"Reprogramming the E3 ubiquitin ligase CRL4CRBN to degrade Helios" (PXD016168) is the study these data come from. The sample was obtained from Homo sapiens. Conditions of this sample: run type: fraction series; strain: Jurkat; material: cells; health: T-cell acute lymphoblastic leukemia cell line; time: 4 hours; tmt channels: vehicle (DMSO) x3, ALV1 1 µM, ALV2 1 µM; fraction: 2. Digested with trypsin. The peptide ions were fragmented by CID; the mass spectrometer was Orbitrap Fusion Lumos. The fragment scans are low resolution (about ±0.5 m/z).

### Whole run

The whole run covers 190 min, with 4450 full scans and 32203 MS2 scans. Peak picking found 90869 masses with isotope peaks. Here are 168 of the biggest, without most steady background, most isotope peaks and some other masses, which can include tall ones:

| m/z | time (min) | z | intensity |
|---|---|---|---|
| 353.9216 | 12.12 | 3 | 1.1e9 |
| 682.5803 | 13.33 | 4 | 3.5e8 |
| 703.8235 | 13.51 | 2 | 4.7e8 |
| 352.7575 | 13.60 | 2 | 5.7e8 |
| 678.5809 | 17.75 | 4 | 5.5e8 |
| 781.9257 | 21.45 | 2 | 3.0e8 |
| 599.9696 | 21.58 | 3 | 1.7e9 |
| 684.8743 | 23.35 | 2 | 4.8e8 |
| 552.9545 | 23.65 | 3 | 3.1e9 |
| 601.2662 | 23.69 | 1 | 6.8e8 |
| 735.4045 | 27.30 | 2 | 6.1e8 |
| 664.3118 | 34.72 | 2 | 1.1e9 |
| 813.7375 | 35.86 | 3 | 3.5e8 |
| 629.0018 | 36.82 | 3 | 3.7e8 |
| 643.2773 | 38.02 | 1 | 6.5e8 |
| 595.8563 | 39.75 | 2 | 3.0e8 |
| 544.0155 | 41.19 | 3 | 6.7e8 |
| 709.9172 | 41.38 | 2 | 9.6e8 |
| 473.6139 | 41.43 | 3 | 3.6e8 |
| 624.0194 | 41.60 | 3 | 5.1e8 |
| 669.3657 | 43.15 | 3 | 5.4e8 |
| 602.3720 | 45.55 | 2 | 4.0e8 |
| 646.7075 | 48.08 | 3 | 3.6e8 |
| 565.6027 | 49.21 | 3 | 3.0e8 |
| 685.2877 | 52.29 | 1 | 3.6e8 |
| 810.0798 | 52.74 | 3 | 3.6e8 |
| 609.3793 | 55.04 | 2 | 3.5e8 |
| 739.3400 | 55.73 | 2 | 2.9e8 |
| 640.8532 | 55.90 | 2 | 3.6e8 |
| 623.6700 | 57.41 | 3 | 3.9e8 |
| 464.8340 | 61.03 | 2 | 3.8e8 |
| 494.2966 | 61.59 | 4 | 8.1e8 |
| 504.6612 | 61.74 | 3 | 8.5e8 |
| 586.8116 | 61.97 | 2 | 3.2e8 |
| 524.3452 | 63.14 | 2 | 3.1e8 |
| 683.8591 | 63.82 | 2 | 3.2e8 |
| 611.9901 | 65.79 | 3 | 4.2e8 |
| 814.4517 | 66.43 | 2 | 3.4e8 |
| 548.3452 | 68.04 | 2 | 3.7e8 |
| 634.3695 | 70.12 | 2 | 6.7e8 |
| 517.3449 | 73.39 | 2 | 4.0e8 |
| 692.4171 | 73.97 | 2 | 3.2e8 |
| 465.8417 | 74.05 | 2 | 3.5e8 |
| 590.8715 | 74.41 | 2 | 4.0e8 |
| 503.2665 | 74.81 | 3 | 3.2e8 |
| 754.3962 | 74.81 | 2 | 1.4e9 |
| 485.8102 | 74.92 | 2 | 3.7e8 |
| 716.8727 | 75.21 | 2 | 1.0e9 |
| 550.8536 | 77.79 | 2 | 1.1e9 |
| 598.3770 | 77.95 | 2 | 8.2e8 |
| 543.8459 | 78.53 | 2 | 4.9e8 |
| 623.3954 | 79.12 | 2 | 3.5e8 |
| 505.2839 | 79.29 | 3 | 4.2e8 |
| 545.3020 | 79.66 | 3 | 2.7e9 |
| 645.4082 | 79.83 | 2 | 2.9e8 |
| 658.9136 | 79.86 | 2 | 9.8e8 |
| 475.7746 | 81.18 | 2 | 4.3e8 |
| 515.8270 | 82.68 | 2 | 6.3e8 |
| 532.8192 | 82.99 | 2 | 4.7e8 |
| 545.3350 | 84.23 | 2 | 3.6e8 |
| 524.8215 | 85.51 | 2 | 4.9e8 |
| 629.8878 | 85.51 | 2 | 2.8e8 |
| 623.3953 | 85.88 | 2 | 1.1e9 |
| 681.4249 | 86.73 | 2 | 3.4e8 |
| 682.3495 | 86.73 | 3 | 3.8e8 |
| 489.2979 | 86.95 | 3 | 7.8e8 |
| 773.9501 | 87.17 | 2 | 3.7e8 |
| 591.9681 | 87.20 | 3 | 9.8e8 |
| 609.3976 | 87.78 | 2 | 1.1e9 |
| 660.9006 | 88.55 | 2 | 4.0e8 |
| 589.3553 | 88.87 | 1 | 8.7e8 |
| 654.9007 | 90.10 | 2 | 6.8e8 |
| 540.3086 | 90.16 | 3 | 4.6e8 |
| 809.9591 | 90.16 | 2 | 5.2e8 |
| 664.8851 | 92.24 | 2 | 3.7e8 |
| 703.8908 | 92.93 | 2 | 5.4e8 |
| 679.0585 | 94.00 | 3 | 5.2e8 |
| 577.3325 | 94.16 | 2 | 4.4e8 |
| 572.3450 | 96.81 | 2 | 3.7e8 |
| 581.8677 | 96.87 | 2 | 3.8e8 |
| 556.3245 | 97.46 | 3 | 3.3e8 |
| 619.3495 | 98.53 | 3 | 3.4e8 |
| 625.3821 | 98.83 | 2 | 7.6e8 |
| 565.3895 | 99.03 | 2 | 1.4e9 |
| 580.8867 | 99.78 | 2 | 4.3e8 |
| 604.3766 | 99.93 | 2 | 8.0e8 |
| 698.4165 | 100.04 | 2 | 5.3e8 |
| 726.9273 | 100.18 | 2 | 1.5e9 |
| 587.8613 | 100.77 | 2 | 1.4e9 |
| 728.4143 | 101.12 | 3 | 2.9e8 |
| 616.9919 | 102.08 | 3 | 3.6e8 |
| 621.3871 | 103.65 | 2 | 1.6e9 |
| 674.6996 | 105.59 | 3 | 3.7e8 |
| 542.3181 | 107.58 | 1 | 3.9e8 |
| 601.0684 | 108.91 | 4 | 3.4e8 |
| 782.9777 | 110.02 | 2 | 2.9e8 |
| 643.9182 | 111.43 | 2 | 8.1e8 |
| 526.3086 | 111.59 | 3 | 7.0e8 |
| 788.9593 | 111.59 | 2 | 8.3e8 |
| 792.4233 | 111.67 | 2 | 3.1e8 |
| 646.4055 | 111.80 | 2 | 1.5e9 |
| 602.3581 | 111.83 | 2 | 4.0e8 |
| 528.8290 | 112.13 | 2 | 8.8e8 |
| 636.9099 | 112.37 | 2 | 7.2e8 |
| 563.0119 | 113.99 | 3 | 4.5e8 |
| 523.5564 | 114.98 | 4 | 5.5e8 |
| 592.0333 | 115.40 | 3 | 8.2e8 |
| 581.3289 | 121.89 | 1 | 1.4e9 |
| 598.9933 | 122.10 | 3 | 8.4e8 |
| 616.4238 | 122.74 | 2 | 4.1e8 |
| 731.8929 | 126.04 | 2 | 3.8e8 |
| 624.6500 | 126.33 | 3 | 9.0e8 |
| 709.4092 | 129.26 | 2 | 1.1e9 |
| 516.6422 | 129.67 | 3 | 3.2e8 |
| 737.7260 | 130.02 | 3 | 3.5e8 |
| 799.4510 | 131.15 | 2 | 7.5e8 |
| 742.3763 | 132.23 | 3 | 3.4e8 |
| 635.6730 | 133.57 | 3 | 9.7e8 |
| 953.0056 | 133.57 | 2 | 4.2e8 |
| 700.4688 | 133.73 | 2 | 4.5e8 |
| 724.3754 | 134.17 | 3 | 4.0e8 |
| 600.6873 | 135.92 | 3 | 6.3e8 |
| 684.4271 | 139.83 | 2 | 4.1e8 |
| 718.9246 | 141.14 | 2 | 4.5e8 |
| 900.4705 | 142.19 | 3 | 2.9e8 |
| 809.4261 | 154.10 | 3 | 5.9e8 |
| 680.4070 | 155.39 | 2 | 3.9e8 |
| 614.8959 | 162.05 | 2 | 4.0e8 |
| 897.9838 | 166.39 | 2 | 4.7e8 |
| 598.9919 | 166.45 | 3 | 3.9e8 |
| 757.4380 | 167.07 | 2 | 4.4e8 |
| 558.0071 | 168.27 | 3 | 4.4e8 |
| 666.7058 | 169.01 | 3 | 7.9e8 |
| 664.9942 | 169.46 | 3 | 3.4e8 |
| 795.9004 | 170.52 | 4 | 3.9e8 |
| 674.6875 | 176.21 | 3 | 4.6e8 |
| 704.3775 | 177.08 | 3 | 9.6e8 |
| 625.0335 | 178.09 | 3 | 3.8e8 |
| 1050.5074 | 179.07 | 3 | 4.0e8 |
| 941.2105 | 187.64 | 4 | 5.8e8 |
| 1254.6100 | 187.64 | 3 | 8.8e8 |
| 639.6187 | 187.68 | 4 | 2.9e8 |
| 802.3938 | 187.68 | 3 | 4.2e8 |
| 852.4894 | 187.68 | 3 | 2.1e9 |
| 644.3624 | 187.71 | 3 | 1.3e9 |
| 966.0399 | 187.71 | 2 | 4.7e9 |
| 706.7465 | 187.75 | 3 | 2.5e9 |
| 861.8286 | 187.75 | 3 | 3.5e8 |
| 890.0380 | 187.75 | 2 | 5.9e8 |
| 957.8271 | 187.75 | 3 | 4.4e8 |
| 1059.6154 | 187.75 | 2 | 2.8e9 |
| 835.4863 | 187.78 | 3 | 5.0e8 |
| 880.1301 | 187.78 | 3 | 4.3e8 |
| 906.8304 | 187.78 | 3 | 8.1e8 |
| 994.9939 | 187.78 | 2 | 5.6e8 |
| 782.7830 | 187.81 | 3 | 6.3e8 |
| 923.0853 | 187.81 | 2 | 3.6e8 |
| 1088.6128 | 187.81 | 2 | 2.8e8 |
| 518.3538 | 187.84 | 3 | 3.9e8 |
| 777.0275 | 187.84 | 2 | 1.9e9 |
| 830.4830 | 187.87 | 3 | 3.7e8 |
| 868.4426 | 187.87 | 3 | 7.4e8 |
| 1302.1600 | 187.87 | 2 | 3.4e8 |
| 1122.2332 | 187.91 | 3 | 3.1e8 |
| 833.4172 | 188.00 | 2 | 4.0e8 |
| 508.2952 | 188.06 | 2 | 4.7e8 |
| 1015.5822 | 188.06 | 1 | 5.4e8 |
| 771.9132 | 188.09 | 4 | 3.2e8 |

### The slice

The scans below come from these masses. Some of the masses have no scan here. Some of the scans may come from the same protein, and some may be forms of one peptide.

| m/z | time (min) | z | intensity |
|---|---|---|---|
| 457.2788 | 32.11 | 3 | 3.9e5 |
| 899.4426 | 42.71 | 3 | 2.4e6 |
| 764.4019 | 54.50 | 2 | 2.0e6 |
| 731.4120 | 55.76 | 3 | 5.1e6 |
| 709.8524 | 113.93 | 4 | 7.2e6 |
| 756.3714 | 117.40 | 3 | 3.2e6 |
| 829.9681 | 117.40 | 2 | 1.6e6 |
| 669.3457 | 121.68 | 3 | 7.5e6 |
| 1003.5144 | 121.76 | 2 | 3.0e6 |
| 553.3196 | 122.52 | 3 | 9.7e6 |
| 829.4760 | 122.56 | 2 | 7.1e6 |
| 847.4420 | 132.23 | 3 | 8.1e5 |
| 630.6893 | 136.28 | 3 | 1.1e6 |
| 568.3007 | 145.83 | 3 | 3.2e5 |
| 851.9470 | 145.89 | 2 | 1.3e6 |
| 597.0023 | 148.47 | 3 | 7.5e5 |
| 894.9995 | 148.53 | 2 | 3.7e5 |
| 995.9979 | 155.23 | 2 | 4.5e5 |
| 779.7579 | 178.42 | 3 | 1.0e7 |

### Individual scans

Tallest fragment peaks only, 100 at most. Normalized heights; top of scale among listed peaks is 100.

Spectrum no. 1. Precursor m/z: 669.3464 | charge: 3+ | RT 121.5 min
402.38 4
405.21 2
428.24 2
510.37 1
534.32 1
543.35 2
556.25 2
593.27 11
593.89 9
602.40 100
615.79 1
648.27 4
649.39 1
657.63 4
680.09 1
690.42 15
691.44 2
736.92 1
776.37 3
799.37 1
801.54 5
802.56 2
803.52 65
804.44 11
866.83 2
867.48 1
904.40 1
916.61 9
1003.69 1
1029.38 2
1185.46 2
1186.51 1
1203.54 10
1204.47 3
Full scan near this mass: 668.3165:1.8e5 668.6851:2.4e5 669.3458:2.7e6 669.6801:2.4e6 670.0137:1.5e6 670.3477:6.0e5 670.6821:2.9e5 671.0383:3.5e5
Proposed sequence: (+229.16)-ALEFIPSDQQNEMVR
Estimated confidence: secure, 99%
Ion assignments: 405.21 is y3+; 648.27 is y5+; 776.37 is y6+; 904.40 is y7+; 1203.54 is y10+; 602.40 is y10++; 543.35 is b3+; 690.42 is b4+; 803.52 is b5+; 402.38 is b5++; 801.54 is b12++; 916.61 is b14++; 593.27 is y10-H2O++; 649.39 is y5+ isotope; 691.44 is b4+ isotope; 804.44 is b5+ isotope; 1204.47 is y10+ isotope

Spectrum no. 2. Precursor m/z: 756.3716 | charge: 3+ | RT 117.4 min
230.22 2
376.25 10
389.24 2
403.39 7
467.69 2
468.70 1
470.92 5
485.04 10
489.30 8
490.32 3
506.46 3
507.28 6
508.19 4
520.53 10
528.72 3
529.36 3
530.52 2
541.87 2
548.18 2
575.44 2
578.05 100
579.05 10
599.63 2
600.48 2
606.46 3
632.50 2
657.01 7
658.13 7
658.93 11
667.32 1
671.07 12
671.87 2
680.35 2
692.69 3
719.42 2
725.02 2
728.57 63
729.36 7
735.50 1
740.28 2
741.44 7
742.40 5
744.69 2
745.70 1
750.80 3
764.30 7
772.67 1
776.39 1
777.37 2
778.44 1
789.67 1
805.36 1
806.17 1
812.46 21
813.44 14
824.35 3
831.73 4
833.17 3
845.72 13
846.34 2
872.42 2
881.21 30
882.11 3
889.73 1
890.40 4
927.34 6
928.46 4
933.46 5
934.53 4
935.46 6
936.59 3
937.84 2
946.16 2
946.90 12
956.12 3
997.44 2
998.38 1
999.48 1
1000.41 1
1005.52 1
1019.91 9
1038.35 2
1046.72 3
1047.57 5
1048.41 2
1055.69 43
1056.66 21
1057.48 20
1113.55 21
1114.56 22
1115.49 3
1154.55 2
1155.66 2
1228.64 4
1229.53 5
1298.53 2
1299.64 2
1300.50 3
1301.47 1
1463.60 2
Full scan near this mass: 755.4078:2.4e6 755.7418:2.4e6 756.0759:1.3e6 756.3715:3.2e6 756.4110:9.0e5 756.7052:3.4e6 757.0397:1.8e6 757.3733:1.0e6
Proposed sequence: no reliable match

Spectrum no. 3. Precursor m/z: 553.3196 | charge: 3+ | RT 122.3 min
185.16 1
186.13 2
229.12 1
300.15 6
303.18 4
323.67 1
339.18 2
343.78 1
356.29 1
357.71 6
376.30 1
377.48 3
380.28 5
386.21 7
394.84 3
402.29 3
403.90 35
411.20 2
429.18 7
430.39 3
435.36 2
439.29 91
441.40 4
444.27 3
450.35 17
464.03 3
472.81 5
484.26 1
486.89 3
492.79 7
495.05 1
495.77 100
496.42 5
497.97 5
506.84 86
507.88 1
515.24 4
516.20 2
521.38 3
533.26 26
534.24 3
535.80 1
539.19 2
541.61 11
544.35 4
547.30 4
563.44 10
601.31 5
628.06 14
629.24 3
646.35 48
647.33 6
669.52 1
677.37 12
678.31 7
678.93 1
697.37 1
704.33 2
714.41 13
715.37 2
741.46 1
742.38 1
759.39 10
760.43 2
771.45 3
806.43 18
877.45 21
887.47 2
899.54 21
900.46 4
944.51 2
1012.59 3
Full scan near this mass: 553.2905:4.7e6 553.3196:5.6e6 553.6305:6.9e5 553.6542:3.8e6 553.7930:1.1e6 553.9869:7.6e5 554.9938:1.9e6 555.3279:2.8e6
Proposed sequence: (+229.16)-SINGLGQILETQR
Estimated confidence: secure, 99%
Ion assignments: 303.18 is y2+; 533.26 is y4+; 646.35 is y5+; 759.39 is y6+; 380.28 is y6++; 887.47 is y7+; 444.27 is y7++; 944.51 is y8+; 472.81 is y8++; 544.35 is b3+; 601.31 is b4+; 714.41 is b5+; 771.45 is b6+; 899.54 is b7+; 450.35 is b7++; 1012.59 is b8+; 506.84 is b8++; 563.44 is b9++; 628.06 is b10++; 515.24 is y4-H2O+; 402.29 is a2+; 516.20 is y4-H2O+ isotope; 534.24 is y4+ isotope; 647.33 is y5+ isotope; 715.37 is b5+ isotope; 760.43 is y6+ isotope; 900.46 is b7+ isotope

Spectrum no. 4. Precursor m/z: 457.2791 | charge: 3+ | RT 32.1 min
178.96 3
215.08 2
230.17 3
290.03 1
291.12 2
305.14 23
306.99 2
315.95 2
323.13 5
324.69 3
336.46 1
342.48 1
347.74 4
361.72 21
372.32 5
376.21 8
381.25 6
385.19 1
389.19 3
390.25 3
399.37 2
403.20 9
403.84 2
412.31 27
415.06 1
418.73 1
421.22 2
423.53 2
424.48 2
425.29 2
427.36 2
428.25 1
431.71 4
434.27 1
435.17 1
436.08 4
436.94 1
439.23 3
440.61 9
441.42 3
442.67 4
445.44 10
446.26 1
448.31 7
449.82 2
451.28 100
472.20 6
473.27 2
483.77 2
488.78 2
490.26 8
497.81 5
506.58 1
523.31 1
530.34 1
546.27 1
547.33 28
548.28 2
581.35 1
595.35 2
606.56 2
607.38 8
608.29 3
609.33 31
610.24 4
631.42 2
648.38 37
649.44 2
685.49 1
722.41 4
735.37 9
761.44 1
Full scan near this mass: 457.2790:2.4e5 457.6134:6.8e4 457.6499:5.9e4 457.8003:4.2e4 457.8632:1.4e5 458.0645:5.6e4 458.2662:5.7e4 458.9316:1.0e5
Proposed sequence: (+229.16)-LEHLTGNK(+229.16)
Estimated confidence: secure, 99%
Ion assignments: 376.21 is y1+; 490.26 is y2+; 547.33 is y3+; 648.38 is y4+; 324.69 is y4++; 381.25 is y5++; 449.82 is y6++; 609.33 is b3+; 305.14 is b3++; 722.41 is b4+; 361.72 is b4++; 412.31 is b5++; 497.81 is b7++; 403.20 is b5-H2O++; 440.61 is b6++ or y6-H2O++; 451.28 is p-H2O+++; 548.28 is y3+ isotope; 610.24 is b3+ isotope; 649.44 is y4+ isotope

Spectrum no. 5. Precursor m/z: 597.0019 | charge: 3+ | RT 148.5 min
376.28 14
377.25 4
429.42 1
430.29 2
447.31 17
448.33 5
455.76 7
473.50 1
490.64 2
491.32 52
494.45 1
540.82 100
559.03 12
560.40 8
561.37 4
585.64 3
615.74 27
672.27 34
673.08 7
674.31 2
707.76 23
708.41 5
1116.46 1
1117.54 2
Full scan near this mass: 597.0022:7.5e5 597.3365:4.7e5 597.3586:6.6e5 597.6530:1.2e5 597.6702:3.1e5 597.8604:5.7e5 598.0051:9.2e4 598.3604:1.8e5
Proposed sequence: (+229.16)-NEAEWQEILAK(+229.16)
Estimated confidence: secure, 99%
Ion assignments: 376.28 is y1+; 447.31 is y2+; 560.40 is y3+; 615.74 is b8++; 672.27 is b9++; 707.76 is b10++; 559.03 is y7++ or b7++; 377.25 is y1+ isotope; 448.33 is y2+ isotope

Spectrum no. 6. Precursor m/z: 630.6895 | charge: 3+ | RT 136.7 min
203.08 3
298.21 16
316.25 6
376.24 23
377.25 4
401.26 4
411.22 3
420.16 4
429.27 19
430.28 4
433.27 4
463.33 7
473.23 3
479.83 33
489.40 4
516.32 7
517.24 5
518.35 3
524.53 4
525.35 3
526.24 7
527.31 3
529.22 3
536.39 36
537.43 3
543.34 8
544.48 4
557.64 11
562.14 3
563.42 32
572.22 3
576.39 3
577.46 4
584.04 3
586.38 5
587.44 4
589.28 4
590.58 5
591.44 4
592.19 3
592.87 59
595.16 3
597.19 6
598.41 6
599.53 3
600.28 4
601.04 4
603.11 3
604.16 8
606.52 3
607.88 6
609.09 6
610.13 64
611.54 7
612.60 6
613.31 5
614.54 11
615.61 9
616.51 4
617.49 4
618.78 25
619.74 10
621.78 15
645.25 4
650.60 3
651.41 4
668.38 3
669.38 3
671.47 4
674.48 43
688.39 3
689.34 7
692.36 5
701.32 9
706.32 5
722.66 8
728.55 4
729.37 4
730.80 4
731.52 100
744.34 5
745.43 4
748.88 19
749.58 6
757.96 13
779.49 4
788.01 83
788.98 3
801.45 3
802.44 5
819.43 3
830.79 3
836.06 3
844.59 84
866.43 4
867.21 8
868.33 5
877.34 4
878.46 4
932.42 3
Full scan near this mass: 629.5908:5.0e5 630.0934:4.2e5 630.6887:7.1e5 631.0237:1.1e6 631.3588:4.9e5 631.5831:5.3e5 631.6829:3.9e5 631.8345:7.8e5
Proposed sequence: TTLLNYILTEQHSK(+229.16)
Estimated confidence: secure, 99%
Ion assignments: 376.24 is y1+; 463.33 is y2+; 600.28 is y3+; 479.83 is y6++; 536.39 is y7++; 592.87 is y8++; 674.48 is y9++; 731.52 is y10++; 788.01 is y11++; 844.59 is y12++; 563.42 is y12+++; 203.08 is b2+; 316.25 is b3+; 429.27 is b4+; 543.34 is b5+; 706.32 is b6+; 819.43 is b7+; 757.96 is b13++; 722.66 is y10-H2O++; 298.21 is b3-H2O+; 748.88 is b13-H2O++; 377.25 is y1+ isotope; 430.28 is b4+ isotope; 544.48 is b5+ isotope

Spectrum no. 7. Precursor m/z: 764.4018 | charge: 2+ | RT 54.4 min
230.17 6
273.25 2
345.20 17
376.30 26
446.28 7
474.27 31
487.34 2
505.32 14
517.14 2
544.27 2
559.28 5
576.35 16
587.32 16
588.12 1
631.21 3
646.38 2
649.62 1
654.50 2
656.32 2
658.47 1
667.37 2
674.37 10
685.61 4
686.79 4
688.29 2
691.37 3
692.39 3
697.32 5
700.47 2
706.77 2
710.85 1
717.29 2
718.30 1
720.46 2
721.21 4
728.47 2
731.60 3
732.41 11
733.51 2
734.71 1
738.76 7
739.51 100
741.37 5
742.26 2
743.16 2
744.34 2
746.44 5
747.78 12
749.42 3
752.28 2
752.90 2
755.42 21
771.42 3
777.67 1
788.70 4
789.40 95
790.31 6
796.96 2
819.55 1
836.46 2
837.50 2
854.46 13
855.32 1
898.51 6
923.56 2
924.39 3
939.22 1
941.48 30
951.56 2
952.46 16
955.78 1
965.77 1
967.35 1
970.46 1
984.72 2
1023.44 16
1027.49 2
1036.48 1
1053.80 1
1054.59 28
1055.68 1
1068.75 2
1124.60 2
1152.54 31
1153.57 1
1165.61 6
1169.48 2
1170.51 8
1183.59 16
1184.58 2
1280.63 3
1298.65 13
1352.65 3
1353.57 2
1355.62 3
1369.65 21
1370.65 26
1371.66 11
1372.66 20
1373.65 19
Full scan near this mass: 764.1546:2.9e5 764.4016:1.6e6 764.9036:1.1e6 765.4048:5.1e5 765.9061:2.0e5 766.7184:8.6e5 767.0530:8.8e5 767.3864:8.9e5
Proposed sequence: (+229.16)-DELSDYAEK(+229.16)
Estimated confidence: secure, 99%
Ion assignments: 376.30 is y1+; 505.32 is y2+; 576.35 is y3+; 739.51 is y4+; 854.46 is y5+; 941.48 is y6+; 1054.59 is y7+; 1183.59 is y8+; 345.20 is b1+; 474.27 is b2+; 587.32 is b3+; 674.37 is b4+; 789.40 is b5+; 952.46 is b6+; 1023.44 is b7+; 1152.54 is b8+; 487.34 is y2-H2O+; 923.56 is y6-H2O+; 1165.61 is y8-H2O+; 656.32 is b4-H2O+; 771.42 is b5-H2O+; 446.28 is a2+; 755.42 is p-H2O++; 790.31 is b5+ isotope; 855.32 is y5+ isotope; 1055.68 is y7+ isotope; 1153.57 is b8+ isotope; 1184.58 is y8+ isotope

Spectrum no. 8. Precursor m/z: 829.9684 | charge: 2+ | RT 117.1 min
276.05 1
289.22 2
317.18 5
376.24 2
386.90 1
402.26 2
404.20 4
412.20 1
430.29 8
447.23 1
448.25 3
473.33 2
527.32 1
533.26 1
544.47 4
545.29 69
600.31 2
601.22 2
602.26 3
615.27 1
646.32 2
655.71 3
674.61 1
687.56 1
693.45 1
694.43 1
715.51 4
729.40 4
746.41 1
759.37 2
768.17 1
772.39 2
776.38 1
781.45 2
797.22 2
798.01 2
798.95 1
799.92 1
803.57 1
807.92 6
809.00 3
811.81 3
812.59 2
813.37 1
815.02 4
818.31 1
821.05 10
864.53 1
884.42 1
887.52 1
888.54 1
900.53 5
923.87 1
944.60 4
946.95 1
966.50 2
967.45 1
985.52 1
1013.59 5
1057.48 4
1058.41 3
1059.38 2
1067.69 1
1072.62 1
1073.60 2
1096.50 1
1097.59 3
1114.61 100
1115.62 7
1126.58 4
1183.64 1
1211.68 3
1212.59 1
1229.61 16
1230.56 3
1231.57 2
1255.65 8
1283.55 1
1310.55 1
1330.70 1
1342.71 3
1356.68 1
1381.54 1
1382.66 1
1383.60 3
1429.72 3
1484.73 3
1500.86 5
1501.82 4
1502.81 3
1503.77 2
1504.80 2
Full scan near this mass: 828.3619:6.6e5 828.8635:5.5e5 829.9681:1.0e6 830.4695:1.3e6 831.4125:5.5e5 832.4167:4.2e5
Proposed sequence: (+229.16)-SIN(+0.98)GLGQILETQR
Estimated confidence: secure, 98%
Ion assignments: 404.20 is y3+; 646.32 is y5+; 944.60 is y8+; 1057.48 is y9+; 1114.61 is y10+; 1229.61 is y11+; 1342.71 is y12+; 317.18 is b1+; 430.29 is b2+; 545.29 is b3+; 602.26 is b4+; 715.51 is b5+; 772.39 is b6+; 900.53 is b7+; 1013.59 is b8+; 1126.58 is b9+; 1255.65 is b10+; 1484.73 is b12+; 1097.59 is y10-NH3+; 1211.68 is y11-H2O+; 402.26 is a2+; 821.05 is p-H2O++; 1058.41 is y9+ isotope; 1115.62 is y10+ isotope; 1230.56 is y11+ isotope

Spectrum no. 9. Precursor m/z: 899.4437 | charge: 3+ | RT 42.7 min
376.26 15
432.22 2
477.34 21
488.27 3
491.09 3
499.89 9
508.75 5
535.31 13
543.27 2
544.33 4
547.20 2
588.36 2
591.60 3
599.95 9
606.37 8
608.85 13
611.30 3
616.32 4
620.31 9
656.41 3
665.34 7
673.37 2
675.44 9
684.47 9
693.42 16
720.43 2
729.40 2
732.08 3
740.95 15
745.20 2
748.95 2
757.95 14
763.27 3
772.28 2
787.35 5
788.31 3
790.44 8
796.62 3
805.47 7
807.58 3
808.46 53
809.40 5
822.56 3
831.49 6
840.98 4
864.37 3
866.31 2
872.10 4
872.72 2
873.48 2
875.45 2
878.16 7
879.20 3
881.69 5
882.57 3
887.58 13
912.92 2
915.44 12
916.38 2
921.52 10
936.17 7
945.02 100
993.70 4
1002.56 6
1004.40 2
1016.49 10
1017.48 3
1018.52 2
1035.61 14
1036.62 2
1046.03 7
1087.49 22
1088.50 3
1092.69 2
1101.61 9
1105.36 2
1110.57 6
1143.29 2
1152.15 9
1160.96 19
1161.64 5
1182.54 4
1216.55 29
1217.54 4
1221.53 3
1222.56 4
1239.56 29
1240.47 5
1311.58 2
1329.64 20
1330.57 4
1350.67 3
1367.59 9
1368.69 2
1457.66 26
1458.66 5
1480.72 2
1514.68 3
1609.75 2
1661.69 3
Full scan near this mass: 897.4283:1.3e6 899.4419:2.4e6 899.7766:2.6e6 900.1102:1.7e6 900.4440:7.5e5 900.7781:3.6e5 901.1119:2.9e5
Proposed sequence: (+229.16)-EEQGNQTAELQGM(+15.99)NIDSETK(+229.16)
Estimated confidence: secure, 99%
Ion assignments: 376.26 is y1+; 477.34 is y2+; 606.37 is y3+; 693.42 is y4+; 808.46 is y5+; 921.52 is y6+; 1035.61 is y7+; 1182.54 is y8+; 1239.56 is y9+; 620.31 is y9++; 1367.59 is y10+; 684.47 is y10++; 1480.72 is y11+; 740.95 is y11++; 1609.75 is y12+; 805.47 is y12++; 840.98 is y13++; 488.27 is b2+; 616.32 is b3+; 673.37 is b4+; 787.35 is b5+; 915.44 is b6+; 1016.49 is b7+; 1087.49 is b8+; 1216.55 is b9+; 608.85 is b9++; 1329.64 is b10+; 665.34 is b10++; 1457.66 is b11+; 1514.68 is b12+; 757.95 is b12++; 1661.69 is b13+; 831.49 is b13++; 945.02 is b15++; 1002.56 is b16++; 1046.03 is b17++; 1110.57 is b18++; 790.44 is y5-H2O+; 1221.53 is y9-H2O+; 1222.56 is y9-NH3+; 1350.67 is y10-NH3+; 720.43 is b11-H2O++; 1101.61 is b18-H2O++; 1152.15 is b19-H2O++; 675.44 is y10-H2O++ or y4-H2O+; 788.31 is b5+ isotope; 809.40 is y5+ isotope; 916.38 is b6+ isotope; 1036.62 is y7+ isotope; 1088.50 is b8+ isotope; 1217.54 is b9+ isotope; 1240.47 is y9+ isotope; 1330.57 is b10+ isotope; 1368.69 is y10+ isotope; 1458.66 is b11+ isotope

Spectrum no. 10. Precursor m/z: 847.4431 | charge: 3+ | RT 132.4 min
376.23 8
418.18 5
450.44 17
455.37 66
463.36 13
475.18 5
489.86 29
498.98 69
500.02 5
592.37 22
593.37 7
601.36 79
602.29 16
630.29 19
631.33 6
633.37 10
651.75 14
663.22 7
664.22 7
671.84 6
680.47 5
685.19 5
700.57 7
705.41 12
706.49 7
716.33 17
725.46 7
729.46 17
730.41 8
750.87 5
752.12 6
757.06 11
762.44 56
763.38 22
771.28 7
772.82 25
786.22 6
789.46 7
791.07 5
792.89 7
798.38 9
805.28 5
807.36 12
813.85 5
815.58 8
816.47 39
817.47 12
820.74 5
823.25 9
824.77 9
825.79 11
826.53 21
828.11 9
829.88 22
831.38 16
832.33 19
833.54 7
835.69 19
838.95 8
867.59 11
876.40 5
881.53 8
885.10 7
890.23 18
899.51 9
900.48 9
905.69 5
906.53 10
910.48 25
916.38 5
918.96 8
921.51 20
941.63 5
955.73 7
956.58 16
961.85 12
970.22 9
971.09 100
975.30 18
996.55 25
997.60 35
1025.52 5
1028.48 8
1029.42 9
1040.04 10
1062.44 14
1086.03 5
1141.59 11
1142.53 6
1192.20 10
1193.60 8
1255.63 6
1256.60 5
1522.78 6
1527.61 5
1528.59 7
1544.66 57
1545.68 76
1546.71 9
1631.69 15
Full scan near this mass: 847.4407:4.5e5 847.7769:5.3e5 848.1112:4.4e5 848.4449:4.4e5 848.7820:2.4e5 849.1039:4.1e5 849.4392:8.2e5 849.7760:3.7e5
Proposed sequence: (+229.16)-GMPDVLGELNSSDPHGIESK(+229.16)
Estimated confidence: secure, 99%
Ion assignments: 376.23 is y1+; 463.36 is y2+; 592.37 is y3+; 705.41 is y4+; 762.44 is y5+; 996.55 is y7+; 498.98 is y7++; 700.57 is y11++; 757.06 is y12++; 906.53 is y15++; 1062.44 is y18++; 418.18 is b2+; 630.29 is b4+; 729.46 is b5+; 1028.48 is b8+; 1141.59 is b9+; 1255.63 is b10+; 671.84 is b11++; 1544.66 is b13+; 772.82 is b13++; 890.23 is b15++; 975.30 is b17++; 450.44 is y6++ or b7++; 899.51 is y6+ or b7+; 593.37 is y3+ isotope; 631.33 is b4+ isotope; 730.41 is b5+ isotope; 763.38 is y5+ isotope; 1142.53 is b9+ isotope; 1256.60 is b10+ isotope

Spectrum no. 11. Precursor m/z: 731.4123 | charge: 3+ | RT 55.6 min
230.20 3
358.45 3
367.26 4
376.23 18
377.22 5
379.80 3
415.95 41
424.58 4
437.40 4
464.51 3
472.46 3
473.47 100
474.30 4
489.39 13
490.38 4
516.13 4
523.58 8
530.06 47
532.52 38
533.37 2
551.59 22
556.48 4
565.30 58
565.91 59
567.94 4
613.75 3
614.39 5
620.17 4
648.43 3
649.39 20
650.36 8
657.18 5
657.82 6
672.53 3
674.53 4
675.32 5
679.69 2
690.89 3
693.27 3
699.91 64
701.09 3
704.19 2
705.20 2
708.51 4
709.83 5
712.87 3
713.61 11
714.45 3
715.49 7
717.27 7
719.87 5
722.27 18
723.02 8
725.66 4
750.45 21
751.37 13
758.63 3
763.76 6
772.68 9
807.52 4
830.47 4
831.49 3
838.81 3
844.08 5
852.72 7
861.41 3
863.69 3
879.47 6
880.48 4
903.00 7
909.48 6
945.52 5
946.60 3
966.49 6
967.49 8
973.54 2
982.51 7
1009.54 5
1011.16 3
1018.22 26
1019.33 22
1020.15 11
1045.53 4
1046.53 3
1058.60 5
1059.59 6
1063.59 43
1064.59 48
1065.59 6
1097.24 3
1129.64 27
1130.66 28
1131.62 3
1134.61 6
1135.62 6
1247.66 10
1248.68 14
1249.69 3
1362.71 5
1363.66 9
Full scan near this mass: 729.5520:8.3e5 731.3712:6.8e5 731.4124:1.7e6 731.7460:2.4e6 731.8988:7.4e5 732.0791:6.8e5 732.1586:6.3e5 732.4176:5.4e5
Proposed sequence: (+229.16)-K(+229.16)QDDLAPSETC(+57.02)LK(+229.16)
Estimated confidence: secure, 99%
Ion assignments: 376.23 is y1+; 489.39 is y2+; 649.39 is y3+; 750.45 is y4+; 879.47 is y5+; 966.49 is y6+; 1063.59 is y7+; 532.52 is y7++; 1134.61 is y8+; 567.94 is y8++; 1247.66 is y9+; 1362.71 is y10+; 715.49 is b2+; 830.47 is b3+; 415.95 is b3++; 945.52 is b4+; 473.47 is b4++; 1058.60 is b5+; 530.06 is b5++; 1129.64 is b6+; 565.30 is b6++; 722.27 is b9++; 772.68 is b10++; 377.22 is y1+ isotope; 490.38 is y2+ isotope; 650.36 is y3+ isotope; 751.37 is y4+ isotope; 831.49 is b3+ isotope; 880.48 is y5+ isotope; 946.60 is b4+ isotope

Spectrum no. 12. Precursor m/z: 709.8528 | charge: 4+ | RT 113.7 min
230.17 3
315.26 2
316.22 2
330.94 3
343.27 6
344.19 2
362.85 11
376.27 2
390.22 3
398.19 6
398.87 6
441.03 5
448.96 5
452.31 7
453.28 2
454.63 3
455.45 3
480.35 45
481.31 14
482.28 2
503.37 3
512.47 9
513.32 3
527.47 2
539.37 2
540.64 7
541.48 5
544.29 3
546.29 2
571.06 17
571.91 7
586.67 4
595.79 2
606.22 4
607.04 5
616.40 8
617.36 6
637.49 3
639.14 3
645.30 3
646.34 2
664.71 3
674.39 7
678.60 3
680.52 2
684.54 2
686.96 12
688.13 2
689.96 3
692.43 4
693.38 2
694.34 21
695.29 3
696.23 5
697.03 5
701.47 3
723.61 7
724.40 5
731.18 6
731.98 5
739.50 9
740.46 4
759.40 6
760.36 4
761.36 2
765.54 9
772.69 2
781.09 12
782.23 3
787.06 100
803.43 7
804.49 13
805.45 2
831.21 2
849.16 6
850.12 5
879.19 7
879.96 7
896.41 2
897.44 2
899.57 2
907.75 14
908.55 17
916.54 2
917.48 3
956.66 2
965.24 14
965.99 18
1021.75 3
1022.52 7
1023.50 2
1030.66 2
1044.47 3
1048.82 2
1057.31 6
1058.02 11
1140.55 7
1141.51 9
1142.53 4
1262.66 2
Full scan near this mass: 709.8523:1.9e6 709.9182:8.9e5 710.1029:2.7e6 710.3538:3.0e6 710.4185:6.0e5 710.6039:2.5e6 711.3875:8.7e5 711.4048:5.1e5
Proposed sequence: (+229.16)-LHPM(+15.99)AIDGPVDSFAPFHNVNC(+57.02)PR
Estimated confidence: secure, 99%
Ion assignments: 546.29 is y4+; 645.30 is y5+; 759.40 is y6+; 896.41 is y7+; 1140.55 is y9+; 571.06 is y9++; 781.09 is y13++; 907.75 is y16++; 965.24 is y17++; 343.27 is b1+; 480.35 is b2+; 362.85 is b4++; 908.55 is b6+; 512.47 is b7++; 804.49 is b13-H2O++; 452.31 is a2+; 481.31 is b2+ isotope

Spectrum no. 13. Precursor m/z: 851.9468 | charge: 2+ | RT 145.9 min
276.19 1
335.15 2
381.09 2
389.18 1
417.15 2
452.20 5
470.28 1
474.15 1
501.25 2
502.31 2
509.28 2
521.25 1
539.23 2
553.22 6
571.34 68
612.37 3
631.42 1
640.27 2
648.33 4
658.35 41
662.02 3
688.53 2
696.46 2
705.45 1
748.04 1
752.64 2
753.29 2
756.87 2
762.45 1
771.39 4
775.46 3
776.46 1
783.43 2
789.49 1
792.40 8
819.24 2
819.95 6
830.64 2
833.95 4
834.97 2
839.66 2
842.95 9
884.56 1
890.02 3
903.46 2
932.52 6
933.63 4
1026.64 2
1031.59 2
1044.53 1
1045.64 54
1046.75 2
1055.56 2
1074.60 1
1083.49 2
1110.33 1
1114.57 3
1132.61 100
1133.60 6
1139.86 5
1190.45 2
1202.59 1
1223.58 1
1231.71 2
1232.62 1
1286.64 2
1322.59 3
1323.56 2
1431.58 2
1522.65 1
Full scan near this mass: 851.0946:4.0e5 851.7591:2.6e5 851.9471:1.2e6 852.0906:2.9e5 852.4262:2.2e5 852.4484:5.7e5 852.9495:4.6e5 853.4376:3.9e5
Proposed sequence: (+229.16)-EAAFGGGLLSPGPEAT
Estimated confidence: secure, 99%
Ion assignments: 571.34 is y6+; 658.35 is y7+; 771.39 is y8+; 1055.56 is y12+; 648.33 is b4+; 932.52 is b8+; 1045.64 is b9+; 1132.61 is b10+; 1286.64 is b12+; 553.22 is y6-H2O+; 1114.57 is b10-H2O+; 842.95 is p-H2O++; 933.63 is b8+ isotope; 1046.75 is b9+ isotope; 1133.60 is b10+ isotope

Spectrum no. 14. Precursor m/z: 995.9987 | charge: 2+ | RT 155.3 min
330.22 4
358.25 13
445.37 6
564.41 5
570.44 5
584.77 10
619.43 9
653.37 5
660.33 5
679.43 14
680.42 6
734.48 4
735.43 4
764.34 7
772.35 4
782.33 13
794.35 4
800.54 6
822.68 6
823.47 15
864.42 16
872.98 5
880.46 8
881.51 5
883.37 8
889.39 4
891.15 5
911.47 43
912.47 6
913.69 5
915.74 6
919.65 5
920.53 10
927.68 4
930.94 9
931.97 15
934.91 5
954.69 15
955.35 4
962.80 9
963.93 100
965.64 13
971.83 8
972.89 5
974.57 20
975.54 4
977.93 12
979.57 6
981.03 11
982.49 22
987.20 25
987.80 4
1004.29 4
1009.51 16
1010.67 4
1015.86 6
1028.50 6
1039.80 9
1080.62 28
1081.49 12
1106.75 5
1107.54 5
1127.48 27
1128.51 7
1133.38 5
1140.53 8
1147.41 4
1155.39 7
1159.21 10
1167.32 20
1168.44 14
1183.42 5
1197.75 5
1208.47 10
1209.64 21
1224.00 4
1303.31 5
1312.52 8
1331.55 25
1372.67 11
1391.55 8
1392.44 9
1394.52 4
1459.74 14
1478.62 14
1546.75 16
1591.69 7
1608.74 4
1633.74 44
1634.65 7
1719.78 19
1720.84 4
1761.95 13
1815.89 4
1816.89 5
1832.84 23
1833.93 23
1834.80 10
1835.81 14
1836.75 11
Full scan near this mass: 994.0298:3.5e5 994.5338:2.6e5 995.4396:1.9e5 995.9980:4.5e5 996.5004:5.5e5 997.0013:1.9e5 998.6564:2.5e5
Proposed sequence: (+229.16)-QSSSYEAWYFLQPR
Estimated confidence: secure, 99%
Ion assignments: 660.33 is y5+; 823.47 is y6+; 1009.51 is y7+; 1080.62 is y8+; 1209.64 is y9+; 1372.67 is y10+; 1459.74 is y11+; 1546.75 is y12+; 1633.74 is y13+; 358.25 is b1+; 445.37 is b2+; 619.43 is b4+; 782.33 is b5+; 911.47 is b6+; 982.49 is b7+; 1331.55 is b9+; 1478.62 is b10+; 1591.69 is b11+; 1719.78 is b12+; 1816.89 is b13+; 764.34 is b5-H2O+; 330.22 is a1+; 883.37 is a6+; 1140.53 is a8+; 987.20 is p-H2O++; 912.47 is b6+ isotope; 1010.67 is y7+ isotope; 1081.49 is y8+ isotope; 1634.65 is y13+ isotope; 1720.84 is b12+ isotope

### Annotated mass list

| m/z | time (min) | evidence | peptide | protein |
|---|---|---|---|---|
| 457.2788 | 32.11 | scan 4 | (+229.16)-LEHLTGNK(+229.16) | ROCK1 |
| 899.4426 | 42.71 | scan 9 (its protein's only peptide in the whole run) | (+229.16)-EEQGNQTAELQGM(+15.99)NIDSETK(+229.16) | PANX1 (rests on one peptide) |
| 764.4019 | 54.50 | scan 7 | (+229.16)-DELSDYAEK(+229.16) | ATRX |
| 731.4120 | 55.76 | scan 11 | (+229.16)-K(+229.16)QDDLAPSETC(+57.02)LK(+229.16) | TUT4 |
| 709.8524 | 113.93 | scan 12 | (+229.16)-LHPM(+15.99)AIDGPVDSFAPFHNVNC(+57.02)PR | CPSF1 |
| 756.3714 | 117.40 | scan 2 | not assigned | - |
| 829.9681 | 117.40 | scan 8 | (+229.16)-SIN(+0.98)GLGQILETQR | ZNG1E (or a close relative) |
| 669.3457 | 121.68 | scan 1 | (+229.16)-ALEFIPSDQQNEMVR | PUM1 |
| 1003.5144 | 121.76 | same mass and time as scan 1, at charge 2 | (+229.16)-ALEFIPSDQQNEMVR | PUM1 |
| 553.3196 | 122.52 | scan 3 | (+229.16)-SINGLGQILETQR | ZNG1E (or a close relative) |
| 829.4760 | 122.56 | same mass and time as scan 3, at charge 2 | (+229.16)-SINGLGQILETQR | ZNG1E (or a close relative) |
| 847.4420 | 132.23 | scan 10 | (+229.16)-GMPDVLGELNSSDPHGIESK(+229.16) | RELB |
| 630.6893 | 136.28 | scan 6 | TTLLNYILTEQHSK(+229.16) | ZNG1E (or a close relative) |
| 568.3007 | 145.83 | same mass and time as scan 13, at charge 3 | (+229.16)-EAAFGGGLLSPGPEAT | RELB |
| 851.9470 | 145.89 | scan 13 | (+229.16)-EAAFGGGLLSPGPEAT | RELB |
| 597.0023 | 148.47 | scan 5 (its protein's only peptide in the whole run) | (+229.16)-NEAEWQEILAK(+229.16) | SFMBT1 (rests on one peptide) |
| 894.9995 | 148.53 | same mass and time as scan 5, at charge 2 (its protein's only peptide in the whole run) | (+229.16)-NEAEWQEILAK(+229.16) | SFMBT1 (rests on one peptide) |
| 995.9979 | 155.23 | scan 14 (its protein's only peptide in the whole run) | (+229.16)-QSSSYEAWYFLQPR | RASA3 (rests on one peptide) |
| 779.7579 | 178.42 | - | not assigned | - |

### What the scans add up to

- Scans 3, 6 and 8: 2 peptides of Zinc-regulated GTPase metalloprotein activator 1E (ZNG1E, Q5RIA9). These scans cover residues 56-69 and 222-234 of its 395 residues. Each could also come from a close relative.
- Scans 10 and 13: 2 peptides of Transcription factor RelB (RELB, Q01201). These scans cover residues 414-433 and 564-579 of its 579 residues.